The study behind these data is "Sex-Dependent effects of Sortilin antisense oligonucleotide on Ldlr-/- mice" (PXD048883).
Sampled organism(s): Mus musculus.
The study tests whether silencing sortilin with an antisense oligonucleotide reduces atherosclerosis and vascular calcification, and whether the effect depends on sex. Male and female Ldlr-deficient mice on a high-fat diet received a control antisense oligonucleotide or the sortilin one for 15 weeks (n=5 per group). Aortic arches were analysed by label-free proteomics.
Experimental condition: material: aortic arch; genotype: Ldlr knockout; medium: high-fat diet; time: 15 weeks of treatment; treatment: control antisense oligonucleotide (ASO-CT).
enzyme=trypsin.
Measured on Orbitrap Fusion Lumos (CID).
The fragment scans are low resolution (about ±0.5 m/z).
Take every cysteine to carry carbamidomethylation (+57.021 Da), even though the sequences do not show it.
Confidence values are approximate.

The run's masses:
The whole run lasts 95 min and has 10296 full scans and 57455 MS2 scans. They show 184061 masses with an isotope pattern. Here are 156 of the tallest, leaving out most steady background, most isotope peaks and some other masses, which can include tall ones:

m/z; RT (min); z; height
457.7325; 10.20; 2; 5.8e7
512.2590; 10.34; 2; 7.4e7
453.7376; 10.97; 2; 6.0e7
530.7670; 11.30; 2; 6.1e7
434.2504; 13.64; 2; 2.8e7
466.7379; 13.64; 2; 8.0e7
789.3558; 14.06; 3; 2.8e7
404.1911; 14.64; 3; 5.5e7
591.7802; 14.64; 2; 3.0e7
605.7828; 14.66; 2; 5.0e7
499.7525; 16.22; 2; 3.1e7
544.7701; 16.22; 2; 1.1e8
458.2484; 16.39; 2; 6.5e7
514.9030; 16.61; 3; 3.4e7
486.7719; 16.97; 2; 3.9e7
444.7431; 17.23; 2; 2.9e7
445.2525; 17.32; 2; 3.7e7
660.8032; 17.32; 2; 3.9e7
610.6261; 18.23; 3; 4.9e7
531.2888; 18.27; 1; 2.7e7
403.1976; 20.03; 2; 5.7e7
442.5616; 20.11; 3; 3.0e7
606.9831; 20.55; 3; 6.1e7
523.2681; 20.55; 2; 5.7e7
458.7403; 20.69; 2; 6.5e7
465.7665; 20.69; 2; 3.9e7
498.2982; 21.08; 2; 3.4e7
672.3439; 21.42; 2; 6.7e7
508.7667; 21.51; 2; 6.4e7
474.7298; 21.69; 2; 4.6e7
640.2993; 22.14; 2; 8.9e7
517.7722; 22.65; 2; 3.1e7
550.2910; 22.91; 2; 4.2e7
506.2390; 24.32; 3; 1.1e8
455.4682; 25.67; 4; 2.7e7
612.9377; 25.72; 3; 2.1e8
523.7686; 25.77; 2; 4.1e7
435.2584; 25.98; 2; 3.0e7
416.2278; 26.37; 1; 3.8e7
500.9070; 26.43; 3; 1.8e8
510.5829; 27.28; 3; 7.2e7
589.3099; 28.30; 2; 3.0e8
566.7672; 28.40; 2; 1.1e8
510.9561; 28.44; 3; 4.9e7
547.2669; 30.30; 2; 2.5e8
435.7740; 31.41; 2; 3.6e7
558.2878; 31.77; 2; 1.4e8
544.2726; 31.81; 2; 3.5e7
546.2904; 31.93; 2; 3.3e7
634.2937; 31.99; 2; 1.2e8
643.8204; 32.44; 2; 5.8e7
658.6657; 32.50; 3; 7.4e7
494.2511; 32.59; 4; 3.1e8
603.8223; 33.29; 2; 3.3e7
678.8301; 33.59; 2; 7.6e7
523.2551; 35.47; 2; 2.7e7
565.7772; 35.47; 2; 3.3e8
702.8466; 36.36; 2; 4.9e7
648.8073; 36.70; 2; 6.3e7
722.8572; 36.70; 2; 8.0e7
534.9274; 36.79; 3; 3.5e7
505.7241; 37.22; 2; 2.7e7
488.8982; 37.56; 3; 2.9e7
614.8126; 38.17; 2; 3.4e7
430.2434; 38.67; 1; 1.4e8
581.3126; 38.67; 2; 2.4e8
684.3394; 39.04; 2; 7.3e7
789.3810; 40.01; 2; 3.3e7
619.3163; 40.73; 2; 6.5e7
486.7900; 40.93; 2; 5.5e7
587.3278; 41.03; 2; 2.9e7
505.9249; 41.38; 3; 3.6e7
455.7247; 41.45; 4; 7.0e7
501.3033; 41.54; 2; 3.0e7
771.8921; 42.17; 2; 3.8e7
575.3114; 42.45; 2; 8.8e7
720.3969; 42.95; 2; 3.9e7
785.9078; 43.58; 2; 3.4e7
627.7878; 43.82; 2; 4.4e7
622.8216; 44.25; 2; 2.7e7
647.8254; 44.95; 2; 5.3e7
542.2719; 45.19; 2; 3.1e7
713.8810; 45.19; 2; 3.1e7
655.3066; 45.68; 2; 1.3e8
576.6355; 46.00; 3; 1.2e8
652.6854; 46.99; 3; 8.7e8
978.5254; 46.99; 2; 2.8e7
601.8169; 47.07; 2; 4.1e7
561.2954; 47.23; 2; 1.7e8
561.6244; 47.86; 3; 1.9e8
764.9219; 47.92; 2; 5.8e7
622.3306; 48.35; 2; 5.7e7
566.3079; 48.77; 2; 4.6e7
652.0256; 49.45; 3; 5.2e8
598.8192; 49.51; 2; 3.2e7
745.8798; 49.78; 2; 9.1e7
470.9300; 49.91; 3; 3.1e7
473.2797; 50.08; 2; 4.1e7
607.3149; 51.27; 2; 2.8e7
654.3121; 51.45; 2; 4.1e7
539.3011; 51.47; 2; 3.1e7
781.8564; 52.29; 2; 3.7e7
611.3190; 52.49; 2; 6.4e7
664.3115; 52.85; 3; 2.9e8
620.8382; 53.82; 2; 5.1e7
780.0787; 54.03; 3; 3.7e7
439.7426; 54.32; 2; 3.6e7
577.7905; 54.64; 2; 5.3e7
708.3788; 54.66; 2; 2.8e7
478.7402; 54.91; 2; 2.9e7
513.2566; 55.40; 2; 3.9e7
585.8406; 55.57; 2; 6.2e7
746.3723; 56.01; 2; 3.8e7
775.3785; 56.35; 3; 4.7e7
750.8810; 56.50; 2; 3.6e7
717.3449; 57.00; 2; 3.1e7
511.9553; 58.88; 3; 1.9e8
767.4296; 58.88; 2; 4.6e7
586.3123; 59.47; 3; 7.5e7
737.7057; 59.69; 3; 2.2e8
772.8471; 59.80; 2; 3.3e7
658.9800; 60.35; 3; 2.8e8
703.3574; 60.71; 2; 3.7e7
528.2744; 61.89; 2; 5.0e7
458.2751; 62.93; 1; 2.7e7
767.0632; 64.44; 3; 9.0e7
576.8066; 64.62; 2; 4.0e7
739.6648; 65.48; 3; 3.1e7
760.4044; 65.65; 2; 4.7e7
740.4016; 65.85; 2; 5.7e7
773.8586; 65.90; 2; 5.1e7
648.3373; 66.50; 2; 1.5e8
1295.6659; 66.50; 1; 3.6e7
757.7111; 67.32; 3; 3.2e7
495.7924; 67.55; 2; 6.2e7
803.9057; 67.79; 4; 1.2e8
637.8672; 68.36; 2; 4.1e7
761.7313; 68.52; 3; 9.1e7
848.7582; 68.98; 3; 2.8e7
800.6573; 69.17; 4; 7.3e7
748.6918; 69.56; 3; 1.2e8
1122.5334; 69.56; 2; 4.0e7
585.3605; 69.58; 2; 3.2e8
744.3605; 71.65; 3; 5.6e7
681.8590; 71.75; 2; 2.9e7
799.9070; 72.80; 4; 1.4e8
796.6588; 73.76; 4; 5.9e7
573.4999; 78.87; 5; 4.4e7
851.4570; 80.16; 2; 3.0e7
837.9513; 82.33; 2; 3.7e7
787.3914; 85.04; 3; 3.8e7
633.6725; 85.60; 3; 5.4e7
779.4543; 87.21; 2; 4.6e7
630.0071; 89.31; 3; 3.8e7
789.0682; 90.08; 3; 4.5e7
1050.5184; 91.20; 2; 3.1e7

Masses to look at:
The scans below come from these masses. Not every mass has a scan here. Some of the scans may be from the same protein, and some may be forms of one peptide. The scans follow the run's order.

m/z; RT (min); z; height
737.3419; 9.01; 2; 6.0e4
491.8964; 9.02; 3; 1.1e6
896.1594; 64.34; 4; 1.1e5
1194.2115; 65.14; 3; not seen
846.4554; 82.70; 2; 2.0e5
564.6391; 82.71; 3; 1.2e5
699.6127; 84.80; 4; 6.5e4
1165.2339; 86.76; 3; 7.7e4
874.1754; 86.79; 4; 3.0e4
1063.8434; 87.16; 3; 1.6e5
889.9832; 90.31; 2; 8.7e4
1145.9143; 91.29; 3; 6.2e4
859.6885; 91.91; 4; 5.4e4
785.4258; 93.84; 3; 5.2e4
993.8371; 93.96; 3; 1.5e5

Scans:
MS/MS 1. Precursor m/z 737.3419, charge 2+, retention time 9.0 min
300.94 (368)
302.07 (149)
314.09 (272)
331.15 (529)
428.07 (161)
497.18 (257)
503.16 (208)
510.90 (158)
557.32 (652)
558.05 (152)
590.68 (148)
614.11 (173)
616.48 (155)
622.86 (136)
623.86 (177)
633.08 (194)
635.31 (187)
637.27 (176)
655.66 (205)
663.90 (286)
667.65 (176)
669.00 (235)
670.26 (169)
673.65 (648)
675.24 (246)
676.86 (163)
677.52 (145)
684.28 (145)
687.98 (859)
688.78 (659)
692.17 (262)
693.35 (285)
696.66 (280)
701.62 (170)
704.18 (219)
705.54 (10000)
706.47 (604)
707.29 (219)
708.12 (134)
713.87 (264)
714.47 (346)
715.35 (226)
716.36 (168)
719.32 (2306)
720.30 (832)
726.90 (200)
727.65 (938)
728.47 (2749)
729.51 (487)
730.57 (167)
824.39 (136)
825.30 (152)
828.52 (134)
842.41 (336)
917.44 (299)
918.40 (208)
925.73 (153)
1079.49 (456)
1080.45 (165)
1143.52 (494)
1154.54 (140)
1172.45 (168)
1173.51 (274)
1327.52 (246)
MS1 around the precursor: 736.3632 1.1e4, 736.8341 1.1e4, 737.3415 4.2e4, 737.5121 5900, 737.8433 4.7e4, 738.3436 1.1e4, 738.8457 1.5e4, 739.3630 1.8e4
Top candidate: M[Oxidation]GPSGGEGVEPERR
Probability correct: 99%
Source protein: LIM and SH3 domain protein 1 (Lasp1, Q61792)
Matched peaks: 314.09 y2-NH3; 331.15 y2; 503.16 b6; 557.32 y4; 663.90 y13++; 728.47 p-H2O++; 842.41 y7; 917.44 b10; 918.40 b10 isotope; 1143.52 b12

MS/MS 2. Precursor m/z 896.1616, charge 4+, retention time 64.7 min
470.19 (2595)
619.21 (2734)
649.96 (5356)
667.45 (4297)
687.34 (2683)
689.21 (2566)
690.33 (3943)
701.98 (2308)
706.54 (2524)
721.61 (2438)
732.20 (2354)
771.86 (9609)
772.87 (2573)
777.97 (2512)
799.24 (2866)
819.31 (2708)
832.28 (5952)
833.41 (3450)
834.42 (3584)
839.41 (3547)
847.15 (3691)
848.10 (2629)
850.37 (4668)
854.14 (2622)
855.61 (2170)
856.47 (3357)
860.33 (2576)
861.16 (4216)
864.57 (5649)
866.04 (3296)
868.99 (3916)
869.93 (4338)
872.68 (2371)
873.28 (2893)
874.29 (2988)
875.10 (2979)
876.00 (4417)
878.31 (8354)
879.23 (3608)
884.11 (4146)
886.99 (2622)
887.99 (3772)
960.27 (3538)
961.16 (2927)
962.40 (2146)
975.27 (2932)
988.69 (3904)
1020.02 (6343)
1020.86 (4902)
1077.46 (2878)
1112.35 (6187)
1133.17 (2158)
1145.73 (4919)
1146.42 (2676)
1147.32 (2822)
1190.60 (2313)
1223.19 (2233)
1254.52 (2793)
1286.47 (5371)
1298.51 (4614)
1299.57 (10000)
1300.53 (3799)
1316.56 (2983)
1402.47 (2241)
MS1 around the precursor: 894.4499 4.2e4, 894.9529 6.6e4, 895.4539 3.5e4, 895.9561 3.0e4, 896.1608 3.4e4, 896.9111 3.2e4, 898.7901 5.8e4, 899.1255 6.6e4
Top candidate: TFPPEEEAETHAELEEQAPEGADIQNVEDEVK with an M+1 precursor
Probability correct: 90%
Source protein: Aspartyl/asparaginyl beta-hydroxylase (Asph, Q8BSY0)
Matched peaks: 619.21 y5; 832.28 y7; 833.41 y7 isotope; 960.27 y8; 1020.02 b18++; 1133.17 b20++; 1254.52 b23++; 1316.56 y12

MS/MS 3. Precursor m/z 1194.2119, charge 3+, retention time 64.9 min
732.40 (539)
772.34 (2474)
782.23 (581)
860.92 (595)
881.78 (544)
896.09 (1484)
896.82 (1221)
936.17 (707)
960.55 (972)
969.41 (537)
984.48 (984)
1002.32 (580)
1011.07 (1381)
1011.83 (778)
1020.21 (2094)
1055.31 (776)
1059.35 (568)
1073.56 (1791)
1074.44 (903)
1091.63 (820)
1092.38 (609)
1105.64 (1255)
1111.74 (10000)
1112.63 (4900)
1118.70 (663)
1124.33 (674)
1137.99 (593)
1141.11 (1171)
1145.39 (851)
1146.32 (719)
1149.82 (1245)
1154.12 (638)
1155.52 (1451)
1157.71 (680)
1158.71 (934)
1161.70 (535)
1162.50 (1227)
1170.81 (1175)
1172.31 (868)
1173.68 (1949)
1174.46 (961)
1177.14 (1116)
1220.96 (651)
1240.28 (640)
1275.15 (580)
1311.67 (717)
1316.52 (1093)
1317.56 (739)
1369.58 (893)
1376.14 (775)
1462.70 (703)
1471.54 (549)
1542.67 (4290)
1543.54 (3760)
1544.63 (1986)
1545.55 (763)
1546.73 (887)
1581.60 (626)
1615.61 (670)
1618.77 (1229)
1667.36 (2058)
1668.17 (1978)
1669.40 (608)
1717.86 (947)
Top candidate: TFPPEEEAETHAELEEQAPEGADIQNVEDEVK
Probability correct: 90%
Source protein: Aspartyl/asparaginyl beta-hydroxylase (Asph, Q8BSY0)
Matched peaks: 936.17 y17++; 960.55 y8; 984.48 b17++; 1011.07 b18-H2O++; 1020.21 b18++; 1073.56 y9; 1074.44 y9 isotope; 1111.74 y30+++; 1161.70 b21++; 1316.52 y12; 1317.56 y12 isotope; 1376.14 y25++; 1542.67 y14; 1543.54 y14 isotope; 1581.60 b14; 1717.86 b31++

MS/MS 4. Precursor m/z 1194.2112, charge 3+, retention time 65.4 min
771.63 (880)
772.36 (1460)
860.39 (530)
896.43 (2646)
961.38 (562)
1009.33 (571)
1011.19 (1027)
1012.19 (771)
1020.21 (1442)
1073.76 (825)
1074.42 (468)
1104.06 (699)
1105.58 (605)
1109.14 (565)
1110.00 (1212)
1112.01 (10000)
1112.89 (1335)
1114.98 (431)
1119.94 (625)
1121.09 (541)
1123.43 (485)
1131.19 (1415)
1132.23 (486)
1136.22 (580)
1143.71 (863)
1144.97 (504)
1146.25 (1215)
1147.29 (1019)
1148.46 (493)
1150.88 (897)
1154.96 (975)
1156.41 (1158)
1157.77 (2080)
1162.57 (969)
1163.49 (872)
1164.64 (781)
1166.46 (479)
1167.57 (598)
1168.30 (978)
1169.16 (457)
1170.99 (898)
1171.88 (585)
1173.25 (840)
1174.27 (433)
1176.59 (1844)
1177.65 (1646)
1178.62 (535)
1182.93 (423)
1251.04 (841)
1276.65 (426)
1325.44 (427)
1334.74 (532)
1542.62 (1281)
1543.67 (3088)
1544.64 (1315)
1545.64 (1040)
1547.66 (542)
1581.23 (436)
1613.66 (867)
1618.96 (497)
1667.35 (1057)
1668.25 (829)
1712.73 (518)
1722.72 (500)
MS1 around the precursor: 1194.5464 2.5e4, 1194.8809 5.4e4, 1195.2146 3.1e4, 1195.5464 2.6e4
Top candidate: TFPPEEEAETHAELEEQAPEGADIQNVEDEVK
Probability correct: 60%
Source protein: Aspartyl/asparaginyl beta-hydroxylase (Asph, Q8BSY0), if the peptide is right
Matched peaks: 1011.19 b18-H2O++; 1020.21 b18++; 1073.76 y9 or y29-NH3+++; 1542.62 y14; 1613.66 y15

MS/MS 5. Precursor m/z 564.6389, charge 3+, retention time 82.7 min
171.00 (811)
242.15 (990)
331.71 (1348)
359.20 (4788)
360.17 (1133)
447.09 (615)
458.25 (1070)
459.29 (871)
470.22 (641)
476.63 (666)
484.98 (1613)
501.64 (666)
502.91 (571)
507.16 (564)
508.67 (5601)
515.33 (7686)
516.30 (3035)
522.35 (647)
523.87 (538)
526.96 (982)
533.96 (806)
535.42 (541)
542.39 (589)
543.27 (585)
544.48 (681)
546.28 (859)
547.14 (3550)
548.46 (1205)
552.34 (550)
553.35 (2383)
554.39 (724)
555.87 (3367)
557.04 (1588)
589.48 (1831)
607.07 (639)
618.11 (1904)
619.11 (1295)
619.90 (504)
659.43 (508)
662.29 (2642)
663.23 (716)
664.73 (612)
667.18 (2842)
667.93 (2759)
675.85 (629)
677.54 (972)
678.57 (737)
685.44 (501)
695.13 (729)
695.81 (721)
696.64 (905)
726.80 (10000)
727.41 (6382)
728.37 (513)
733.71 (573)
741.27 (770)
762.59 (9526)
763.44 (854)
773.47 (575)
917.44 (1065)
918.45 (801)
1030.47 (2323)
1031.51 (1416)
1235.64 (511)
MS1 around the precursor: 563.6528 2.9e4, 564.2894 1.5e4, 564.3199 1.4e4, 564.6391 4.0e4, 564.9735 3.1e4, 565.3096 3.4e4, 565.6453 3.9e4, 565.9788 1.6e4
Top candidate: LVEPVTDYLFGVPSR
Probability correct: 99%
Source protein: Platelet-derived growth factor receptor beta (Pdgfrb, P05622)
Matched peaks: 331.71 y6++; 359.20 y3; 360.17 y3 isotope; 458.25 y4; 470.22 y8++; 515.33 y5; 516.30 y5 isotope; 589.48 b10++; 662.29 y6; 663.23 y6 isotope; 675.85 y12++; 917.44 b8; 918.45 b8 isotope; 1030.47 b9; 1031.51 b9 isotope; 1235.64 y11-H2O

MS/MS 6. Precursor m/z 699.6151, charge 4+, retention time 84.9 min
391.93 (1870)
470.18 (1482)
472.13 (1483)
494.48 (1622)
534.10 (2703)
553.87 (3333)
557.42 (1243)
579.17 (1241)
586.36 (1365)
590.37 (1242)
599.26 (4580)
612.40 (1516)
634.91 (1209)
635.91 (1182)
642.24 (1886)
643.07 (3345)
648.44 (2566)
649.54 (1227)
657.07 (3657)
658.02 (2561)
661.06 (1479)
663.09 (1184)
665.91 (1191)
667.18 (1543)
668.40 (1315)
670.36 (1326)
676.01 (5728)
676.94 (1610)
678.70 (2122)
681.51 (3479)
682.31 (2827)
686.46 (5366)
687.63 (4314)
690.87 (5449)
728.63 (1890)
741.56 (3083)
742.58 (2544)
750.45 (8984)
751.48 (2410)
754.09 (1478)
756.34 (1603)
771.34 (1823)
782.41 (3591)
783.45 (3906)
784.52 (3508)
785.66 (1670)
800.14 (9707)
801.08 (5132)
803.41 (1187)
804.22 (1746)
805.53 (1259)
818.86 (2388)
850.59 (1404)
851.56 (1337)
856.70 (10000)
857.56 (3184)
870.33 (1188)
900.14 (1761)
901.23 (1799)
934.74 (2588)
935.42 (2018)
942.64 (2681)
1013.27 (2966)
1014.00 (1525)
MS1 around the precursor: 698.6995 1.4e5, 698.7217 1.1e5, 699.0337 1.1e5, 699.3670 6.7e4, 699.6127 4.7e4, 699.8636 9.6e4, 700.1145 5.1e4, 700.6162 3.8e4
Top candidate: NNDGKIEPSEIVQSLQM[Oxidation]LGLHISEK
Probability correct: 90%
Source protein: Mitochondrial adenyl nucleotide antiporter SLC25A24 (Slc25a24, Q8BMD8)
Matched peaks: 599.26 b11++; 642.24 b6; 643.07 y11++; 676.01 y18+++; 686.46 y12++; 750.45 y13++; 756.34 b14++; 771.34 b7; 783.45 y7; 800.14 y14++; 856.70 y15++ or y23+++; 1013.27 y18++

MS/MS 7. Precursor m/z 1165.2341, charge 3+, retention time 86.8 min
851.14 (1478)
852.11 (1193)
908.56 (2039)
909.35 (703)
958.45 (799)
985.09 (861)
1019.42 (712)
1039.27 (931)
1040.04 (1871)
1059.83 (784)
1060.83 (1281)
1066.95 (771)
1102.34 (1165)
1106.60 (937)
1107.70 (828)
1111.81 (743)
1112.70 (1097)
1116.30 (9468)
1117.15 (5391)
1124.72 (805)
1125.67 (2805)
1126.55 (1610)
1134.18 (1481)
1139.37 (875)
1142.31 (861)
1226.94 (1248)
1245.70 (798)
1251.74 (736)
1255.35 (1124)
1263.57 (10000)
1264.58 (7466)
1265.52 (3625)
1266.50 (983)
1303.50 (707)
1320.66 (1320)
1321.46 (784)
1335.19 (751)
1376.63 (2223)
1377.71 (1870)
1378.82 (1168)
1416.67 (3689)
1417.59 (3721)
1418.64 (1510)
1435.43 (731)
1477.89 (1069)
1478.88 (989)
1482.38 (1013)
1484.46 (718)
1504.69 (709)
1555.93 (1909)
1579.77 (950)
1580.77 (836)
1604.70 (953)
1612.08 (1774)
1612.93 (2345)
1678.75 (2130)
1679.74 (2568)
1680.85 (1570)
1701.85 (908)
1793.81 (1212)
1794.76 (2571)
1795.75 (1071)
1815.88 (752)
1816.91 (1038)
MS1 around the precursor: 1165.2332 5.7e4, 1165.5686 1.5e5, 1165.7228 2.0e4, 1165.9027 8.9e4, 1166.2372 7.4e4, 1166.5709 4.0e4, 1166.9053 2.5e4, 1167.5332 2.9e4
Top candidate: VIESVSSDGHEYIYVDPVQLPYDSTWELPR
Probability correct: 90%
Source protein: Platelet-derived growth factor receptor beta (Pdgfrb, P05622)
Matched peaks: 851.14 y14++; 908.56 y15++; 958.45 y16++; 1059.83 b19++; 1116.30 b20++; 1245.70 y10-H2O; 1263.57 y10; 1264.58 y10 isotope; 1376.63 y11; 1377.71 y11 isotope; 1416.67 b13; 1417.59 b13 isotope; 1504.69 y12; 1579.77 b14; 1580.77 b14 isotope; 1612.08 b28++; 1678.75 b15; 1679.74 b15 isotope; 1793.81 b16; 1815.88 y15; 1816.91 y15 isotope

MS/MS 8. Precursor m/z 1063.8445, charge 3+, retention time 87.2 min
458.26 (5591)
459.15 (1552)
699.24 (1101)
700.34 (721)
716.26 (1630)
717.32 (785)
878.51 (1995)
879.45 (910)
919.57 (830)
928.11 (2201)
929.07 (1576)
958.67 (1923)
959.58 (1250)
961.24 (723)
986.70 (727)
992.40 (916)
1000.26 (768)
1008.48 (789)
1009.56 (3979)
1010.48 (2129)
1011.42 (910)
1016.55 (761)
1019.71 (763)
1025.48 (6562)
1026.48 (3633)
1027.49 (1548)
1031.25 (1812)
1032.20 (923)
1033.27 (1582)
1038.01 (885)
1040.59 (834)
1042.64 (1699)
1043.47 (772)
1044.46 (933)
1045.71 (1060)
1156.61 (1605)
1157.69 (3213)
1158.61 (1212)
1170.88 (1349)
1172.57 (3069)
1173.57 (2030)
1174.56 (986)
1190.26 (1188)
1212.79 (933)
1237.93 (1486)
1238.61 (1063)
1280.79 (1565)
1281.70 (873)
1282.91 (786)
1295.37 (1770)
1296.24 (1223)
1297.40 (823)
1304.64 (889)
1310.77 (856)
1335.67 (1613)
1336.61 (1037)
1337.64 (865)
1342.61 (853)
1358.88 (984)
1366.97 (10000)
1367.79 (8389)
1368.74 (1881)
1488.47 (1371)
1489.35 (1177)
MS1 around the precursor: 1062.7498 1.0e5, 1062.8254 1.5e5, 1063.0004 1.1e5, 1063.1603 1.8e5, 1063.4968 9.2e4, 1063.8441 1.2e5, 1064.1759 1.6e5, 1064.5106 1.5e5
Top candidate: VGDTNDNPPVFGQSVVEVYFPENNIPGER
Probability correct: 90%
Source protein: Protocadherin 7 (Pcdh7, A0A0A6YY83)
Matched peaks: 458.26 y4; 459.15 y4 isotope; 699.24 b7-NH3; 716.26 b7; 717.32 b7 isotope; 878.51 b17++; 928.11 b18++; 992.40 b10-NH3; 1009.56 b19++ or b10; 1025.48 y9; 1026.48 y9 isotope; 1156.61 b11; 1172.57 y10; 1173.57 y10 isotope; 1237.93 y22++; 1335.67 y11; 1336.61 y11 isotope; 1366.97 b25++

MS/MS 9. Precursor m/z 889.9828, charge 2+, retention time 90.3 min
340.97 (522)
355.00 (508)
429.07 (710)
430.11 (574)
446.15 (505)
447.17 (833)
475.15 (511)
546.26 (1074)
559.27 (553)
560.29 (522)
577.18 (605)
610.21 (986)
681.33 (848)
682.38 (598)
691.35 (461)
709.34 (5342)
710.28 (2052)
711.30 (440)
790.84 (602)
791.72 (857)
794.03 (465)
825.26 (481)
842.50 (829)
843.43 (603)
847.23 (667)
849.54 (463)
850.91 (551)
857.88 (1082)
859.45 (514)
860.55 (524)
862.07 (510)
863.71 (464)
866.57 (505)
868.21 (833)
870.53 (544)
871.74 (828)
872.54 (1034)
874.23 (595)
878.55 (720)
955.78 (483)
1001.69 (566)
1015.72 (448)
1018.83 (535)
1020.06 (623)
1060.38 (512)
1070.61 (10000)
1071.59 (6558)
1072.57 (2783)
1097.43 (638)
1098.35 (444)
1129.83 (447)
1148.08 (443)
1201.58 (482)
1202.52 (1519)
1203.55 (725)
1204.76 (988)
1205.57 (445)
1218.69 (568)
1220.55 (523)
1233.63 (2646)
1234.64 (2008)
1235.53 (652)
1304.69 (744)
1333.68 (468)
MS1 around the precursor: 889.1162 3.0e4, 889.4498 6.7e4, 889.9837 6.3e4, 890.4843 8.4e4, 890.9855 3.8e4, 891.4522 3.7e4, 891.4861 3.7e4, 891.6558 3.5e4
Top candidate: VVFEAYPMPSVLWLK
Probability correct: 99%
Source protein: Platelet-derived growth factor receptor beta (Pdgfrb, P05622)
Matched peaks: 446.15 y3; 447.17 a4; 475.15 b4; 546.26 b5; 559.27 y4; 681.33 a6; 691.35 b6-H2O; 709.34 b6; 710.28 b6 isotope; 842.50 y7; 1070.61 y9; 1071.59 y9 isotope; 1202.52 b11-H2O; 1203.55 b11-H2O isotope; 1220.55 b11; 1233.63 y10; 1234.64 y10 isotope; 1304.69 y11; 1333.68 b12

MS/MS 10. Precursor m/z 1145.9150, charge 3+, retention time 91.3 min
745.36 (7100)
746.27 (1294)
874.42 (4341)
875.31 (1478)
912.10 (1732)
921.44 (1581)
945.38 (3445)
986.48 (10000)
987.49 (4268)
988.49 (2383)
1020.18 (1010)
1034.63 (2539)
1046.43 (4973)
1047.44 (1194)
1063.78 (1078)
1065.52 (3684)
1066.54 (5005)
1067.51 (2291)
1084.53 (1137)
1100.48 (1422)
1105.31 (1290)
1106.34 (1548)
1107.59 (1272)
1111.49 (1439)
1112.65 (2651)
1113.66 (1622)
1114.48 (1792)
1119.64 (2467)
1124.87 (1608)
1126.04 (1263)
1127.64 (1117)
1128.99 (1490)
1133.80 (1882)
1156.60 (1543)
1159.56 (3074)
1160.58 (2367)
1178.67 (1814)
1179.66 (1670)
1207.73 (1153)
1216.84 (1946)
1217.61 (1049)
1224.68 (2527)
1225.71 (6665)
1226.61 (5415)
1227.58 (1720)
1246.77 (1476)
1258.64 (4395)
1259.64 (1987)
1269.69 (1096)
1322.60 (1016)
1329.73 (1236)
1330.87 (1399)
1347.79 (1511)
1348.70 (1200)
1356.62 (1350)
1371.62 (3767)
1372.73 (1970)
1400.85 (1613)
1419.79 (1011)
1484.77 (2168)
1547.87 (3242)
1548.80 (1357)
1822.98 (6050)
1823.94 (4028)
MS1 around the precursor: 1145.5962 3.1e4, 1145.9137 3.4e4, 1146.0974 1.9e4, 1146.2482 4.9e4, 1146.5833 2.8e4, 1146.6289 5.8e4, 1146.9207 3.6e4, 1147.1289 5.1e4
Top candidate: ALDRN[Deamidated]GDGVVDIGELQQGLQSLGIPLGQDAEEK
Probability correct: 85%
Source protein: Mitochondrial adenyl nucleotide antiporter SLC25A24 (Slc25a24, Q8BMD8)
Matched peaks: 986.48 y9; 987.49 y9 isotope; 1046.43 y30+++; 1084.53 b21++ or y31+++; 1156.60 y11; 1216.84 b24-H2O++; 1225.71 b24++; 1269.69 y12; 1330.87 b26++; 1356.62 y13; 1484.77 y14

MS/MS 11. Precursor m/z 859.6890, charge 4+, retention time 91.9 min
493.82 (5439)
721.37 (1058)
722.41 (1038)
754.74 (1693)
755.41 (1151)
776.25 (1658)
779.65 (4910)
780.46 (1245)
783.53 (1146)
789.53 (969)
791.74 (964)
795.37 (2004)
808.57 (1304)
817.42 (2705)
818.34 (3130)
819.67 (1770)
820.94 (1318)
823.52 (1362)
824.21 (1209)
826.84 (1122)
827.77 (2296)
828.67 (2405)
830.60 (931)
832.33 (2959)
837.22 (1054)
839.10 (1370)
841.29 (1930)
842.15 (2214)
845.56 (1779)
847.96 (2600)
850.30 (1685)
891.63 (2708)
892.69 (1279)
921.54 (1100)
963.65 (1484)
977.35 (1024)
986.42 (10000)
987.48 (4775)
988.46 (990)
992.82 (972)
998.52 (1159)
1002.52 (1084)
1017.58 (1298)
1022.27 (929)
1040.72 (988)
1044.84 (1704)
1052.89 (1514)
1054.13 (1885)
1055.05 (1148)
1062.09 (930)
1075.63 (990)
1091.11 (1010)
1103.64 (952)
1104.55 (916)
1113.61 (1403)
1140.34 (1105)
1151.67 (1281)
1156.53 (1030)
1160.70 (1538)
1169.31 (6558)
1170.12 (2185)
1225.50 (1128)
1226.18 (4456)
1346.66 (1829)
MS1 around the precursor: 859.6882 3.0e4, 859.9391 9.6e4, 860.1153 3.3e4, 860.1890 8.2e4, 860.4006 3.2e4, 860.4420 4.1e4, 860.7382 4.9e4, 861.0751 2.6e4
Same neutral mass as scan 10, in a different charge state. Recurring here: scan 10's b24++, y9 and y11.
Top candidate: ALDRN[Deamidated]GDGVVDIGELQQGLQSLGIPLGQDAEEK
Probability correct: 70%
Source protein: Mitochondrial adenyl nucleotide antiporter SLC25A24 (Slc25a24, Q8BMD8), if the peptide is right
Matched peaks: 493.82 y9++; 776.25 y7; 818.34 b16-H2O++; 827.77 y16++ or b16++; 891.63 b17++; 986.42 y9; 987.48 y9 isotope; 998.52 b10; 1040.72 b20++; 1113.61 b11; 1156.53 y11; 1169.31 b23++; 1225.50 b24++

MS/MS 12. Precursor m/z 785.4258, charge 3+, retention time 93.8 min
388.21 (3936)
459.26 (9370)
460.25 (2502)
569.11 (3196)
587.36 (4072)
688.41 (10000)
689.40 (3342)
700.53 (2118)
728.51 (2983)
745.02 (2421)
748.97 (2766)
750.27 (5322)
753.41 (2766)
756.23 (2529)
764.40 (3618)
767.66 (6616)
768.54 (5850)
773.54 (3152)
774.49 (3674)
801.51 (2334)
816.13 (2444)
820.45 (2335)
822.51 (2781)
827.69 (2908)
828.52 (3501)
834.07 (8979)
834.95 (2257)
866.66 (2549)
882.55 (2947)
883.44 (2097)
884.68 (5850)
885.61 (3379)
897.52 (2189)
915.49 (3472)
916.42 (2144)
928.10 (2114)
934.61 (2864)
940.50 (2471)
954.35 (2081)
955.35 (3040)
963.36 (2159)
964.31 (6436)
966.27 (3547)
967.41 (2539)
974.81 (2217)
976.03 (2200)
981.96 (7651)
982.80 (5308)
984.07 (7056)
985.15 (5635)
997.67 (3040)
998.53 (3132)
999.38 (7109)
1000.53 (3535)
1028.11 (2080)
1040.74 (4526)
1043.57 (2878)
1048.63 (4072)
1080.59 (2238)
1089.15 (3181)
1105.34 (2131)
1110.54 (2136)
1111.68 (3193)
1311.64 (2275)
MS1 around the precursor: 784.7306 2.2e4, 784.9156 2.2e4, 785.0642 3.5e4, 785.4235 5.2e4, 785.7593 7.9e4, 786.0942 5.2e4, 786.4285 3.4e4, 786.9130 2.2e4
Top candidate: EEVAGTLEAVQAIQNITQALQK
Probability correct: 99%
Source protein: F-BAR domain only protein 2 (Fcho2, Q3UQN2)
Matched peaks: 388.21 y3; 459.26 y4; 460.25 y4 isotope; 587.36 y5; 688.41 y6; 689.40 y6 isotope; 801.51 y7; 834.07 b16++; 884.68 y16++ or b17++; 897.52 y8-H2O; 915.49 y8; 916.42 y8 isotope; 963.36 y18++; 984.07 b19++; 999.38 b10 or y19++; 1040.74 b20++; 1043.57 y9; 1048.63 y20++; 1110.54 b11-NH3; 1311.64 b13

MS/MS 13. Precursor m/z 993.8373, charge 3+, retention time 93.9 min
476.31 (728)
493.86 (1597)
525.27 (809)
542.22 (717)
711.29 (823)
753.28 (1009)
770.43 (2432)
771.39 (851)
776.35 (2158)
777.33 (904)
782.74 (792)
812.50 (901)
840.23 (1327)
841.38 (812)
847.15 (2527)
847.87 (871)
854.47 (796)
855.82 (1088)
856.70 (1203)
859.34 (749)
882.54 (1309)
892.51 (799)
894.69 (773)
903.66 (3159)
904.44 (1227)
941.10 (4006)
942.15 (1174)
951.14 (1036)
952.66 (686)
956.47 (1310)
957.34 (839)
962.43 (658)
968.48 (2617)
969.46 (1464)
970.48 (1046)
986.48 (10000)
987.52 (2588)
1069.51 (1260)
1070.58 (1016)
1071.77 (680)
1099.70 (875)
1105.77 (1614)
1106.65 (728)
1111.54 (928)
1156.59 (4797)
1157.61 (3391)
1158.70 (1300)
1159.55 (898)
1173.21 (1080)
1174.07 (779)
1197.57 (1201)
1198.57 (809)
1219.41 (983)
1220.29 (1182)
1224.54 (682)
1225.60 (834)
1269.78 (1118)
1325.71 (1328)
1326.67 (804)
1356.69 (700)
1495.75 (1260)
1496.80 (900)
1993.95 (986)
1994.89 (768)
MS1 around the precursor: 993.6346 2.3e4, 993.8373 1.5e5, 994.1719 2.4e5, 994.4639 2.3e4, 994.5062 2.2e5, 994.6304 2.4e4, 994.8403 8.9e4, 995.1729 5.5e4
Relative to scan 10, the neutral mass is about 456.23 Da lighter. The peaks in common include scan 10's y9, y11, y12 and y13.
Top candidate: NGDGVVDIGELQQGLQSLGIPLGQDAEEK
Probability correct: 99%
Source protein: Mitochondrial adenyl nucleotide antiporter SLC25A24 (Slc25a24, Q8BMD8)
Matched peaks: 476.31 y4; 493.86 y9++; 525.27 b6-NH3; 542.22 b6; 753.28 b8-NH3; 770.43 b8; 771.39 b8 isotope; 776.35 y7; 777.33 y7 isotope; 812.50 b16++; 847.15 b17-H2O++; 855.82 b17++; 903.66 b18-H2O++; 941.10 b19++; 956.47 b10; 957.34 b10 isotope; 968.48 y9-H2O; 986.48 y9; 987.52 y9 isotope; 1069.51 b11; 1070.58 b11 isotope; 1099.70 y10; 1105.77 y21++; 1156.59 y11; 1157.61 y11 isotope; 1197.57 b12; 1198.57 b12 isotope; 1269.78 y12; 1325.71 b13; 1326.67 b13 isotope; 1356.69 y13; 1495.75 b15; 1496.80 b15 isotope; 1993.95 b20; 1994.89 b20 isotope

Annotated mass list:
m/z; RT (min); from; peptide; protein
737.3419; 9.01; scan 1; M[Oxidation]GPSGGEGVEPERR; Lasp1
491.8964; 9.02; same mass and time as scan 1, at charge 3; M[Oxidation]GPSGGEGVEPERR; Lasp1
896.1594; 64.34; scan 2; TFPPEEEAETHAELEEQAPEGADIQNVEDEVK with an M+1 precursor; Asph
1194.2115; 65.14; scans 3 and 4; TFPPEEEAETHAELEEQAPEGADIQNVEDEVK; Asph
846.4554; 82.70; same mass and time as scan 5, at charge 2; LVEPVTDYLFGVPSR; Pdgfrb
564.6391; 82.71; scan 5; LVEPVTDYLFGVPSR; Pdgfrb
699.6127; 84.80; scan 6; NNDGKIEPSEIVQSLQM[Oxidation]LGLHISEK; Slc25a24
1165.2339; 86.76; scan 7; VIESVSSDGHEYIYVDPVQLPYDSTWELPR; Pdgfrb
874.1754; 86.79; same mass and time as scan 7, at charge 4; VIESVSSDGHEYIYVDPVQLPYDSTWELPR; Pdgfrb
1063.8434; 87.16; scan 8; VGDTNDNPPVFGQSVVEVYFPENNIPGER; Pcdh7
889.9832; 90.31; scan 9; VVFEAYPMPSVLWLK; Pdgfrb
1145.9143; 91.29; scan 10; ALDRN[Deamidated]GDGVVDIGELQQGLQSLGIPLGQDAEEK; Slc25a24
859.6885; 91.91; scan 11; ALDRN[Deamidated]GDGVVDIGELQQGLQSLGIPLGQDAEEK (uncertain); Slc25a24, if the peptide is right
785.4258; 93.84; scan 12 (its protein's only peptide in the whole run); EEVAGTLEAVQAIQNITQALQK; Fcho2 (rests on one peptide)
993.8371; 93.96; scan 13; NGDGVVDIGELQQGLQSLGIPLGQDAEEK; Slc25a24

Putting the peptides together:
- Scans 5, 7 and 9: 3 peptides of Platelet-derived growth factor receptor beta (Pdgfrb, P05622). These scans cover residues 256-270, 337-351 and 567-596 of its 1098 residues.
- Scans 6, 10 and 13: 3 peptides of Mitochondrial adenyl nucleotide antiporter SLC25A24 (Slc25a24, Q8BMD8). These scans cover residues 30-62 and 101-125 of its 475 residues. Scan 11 may belong here too.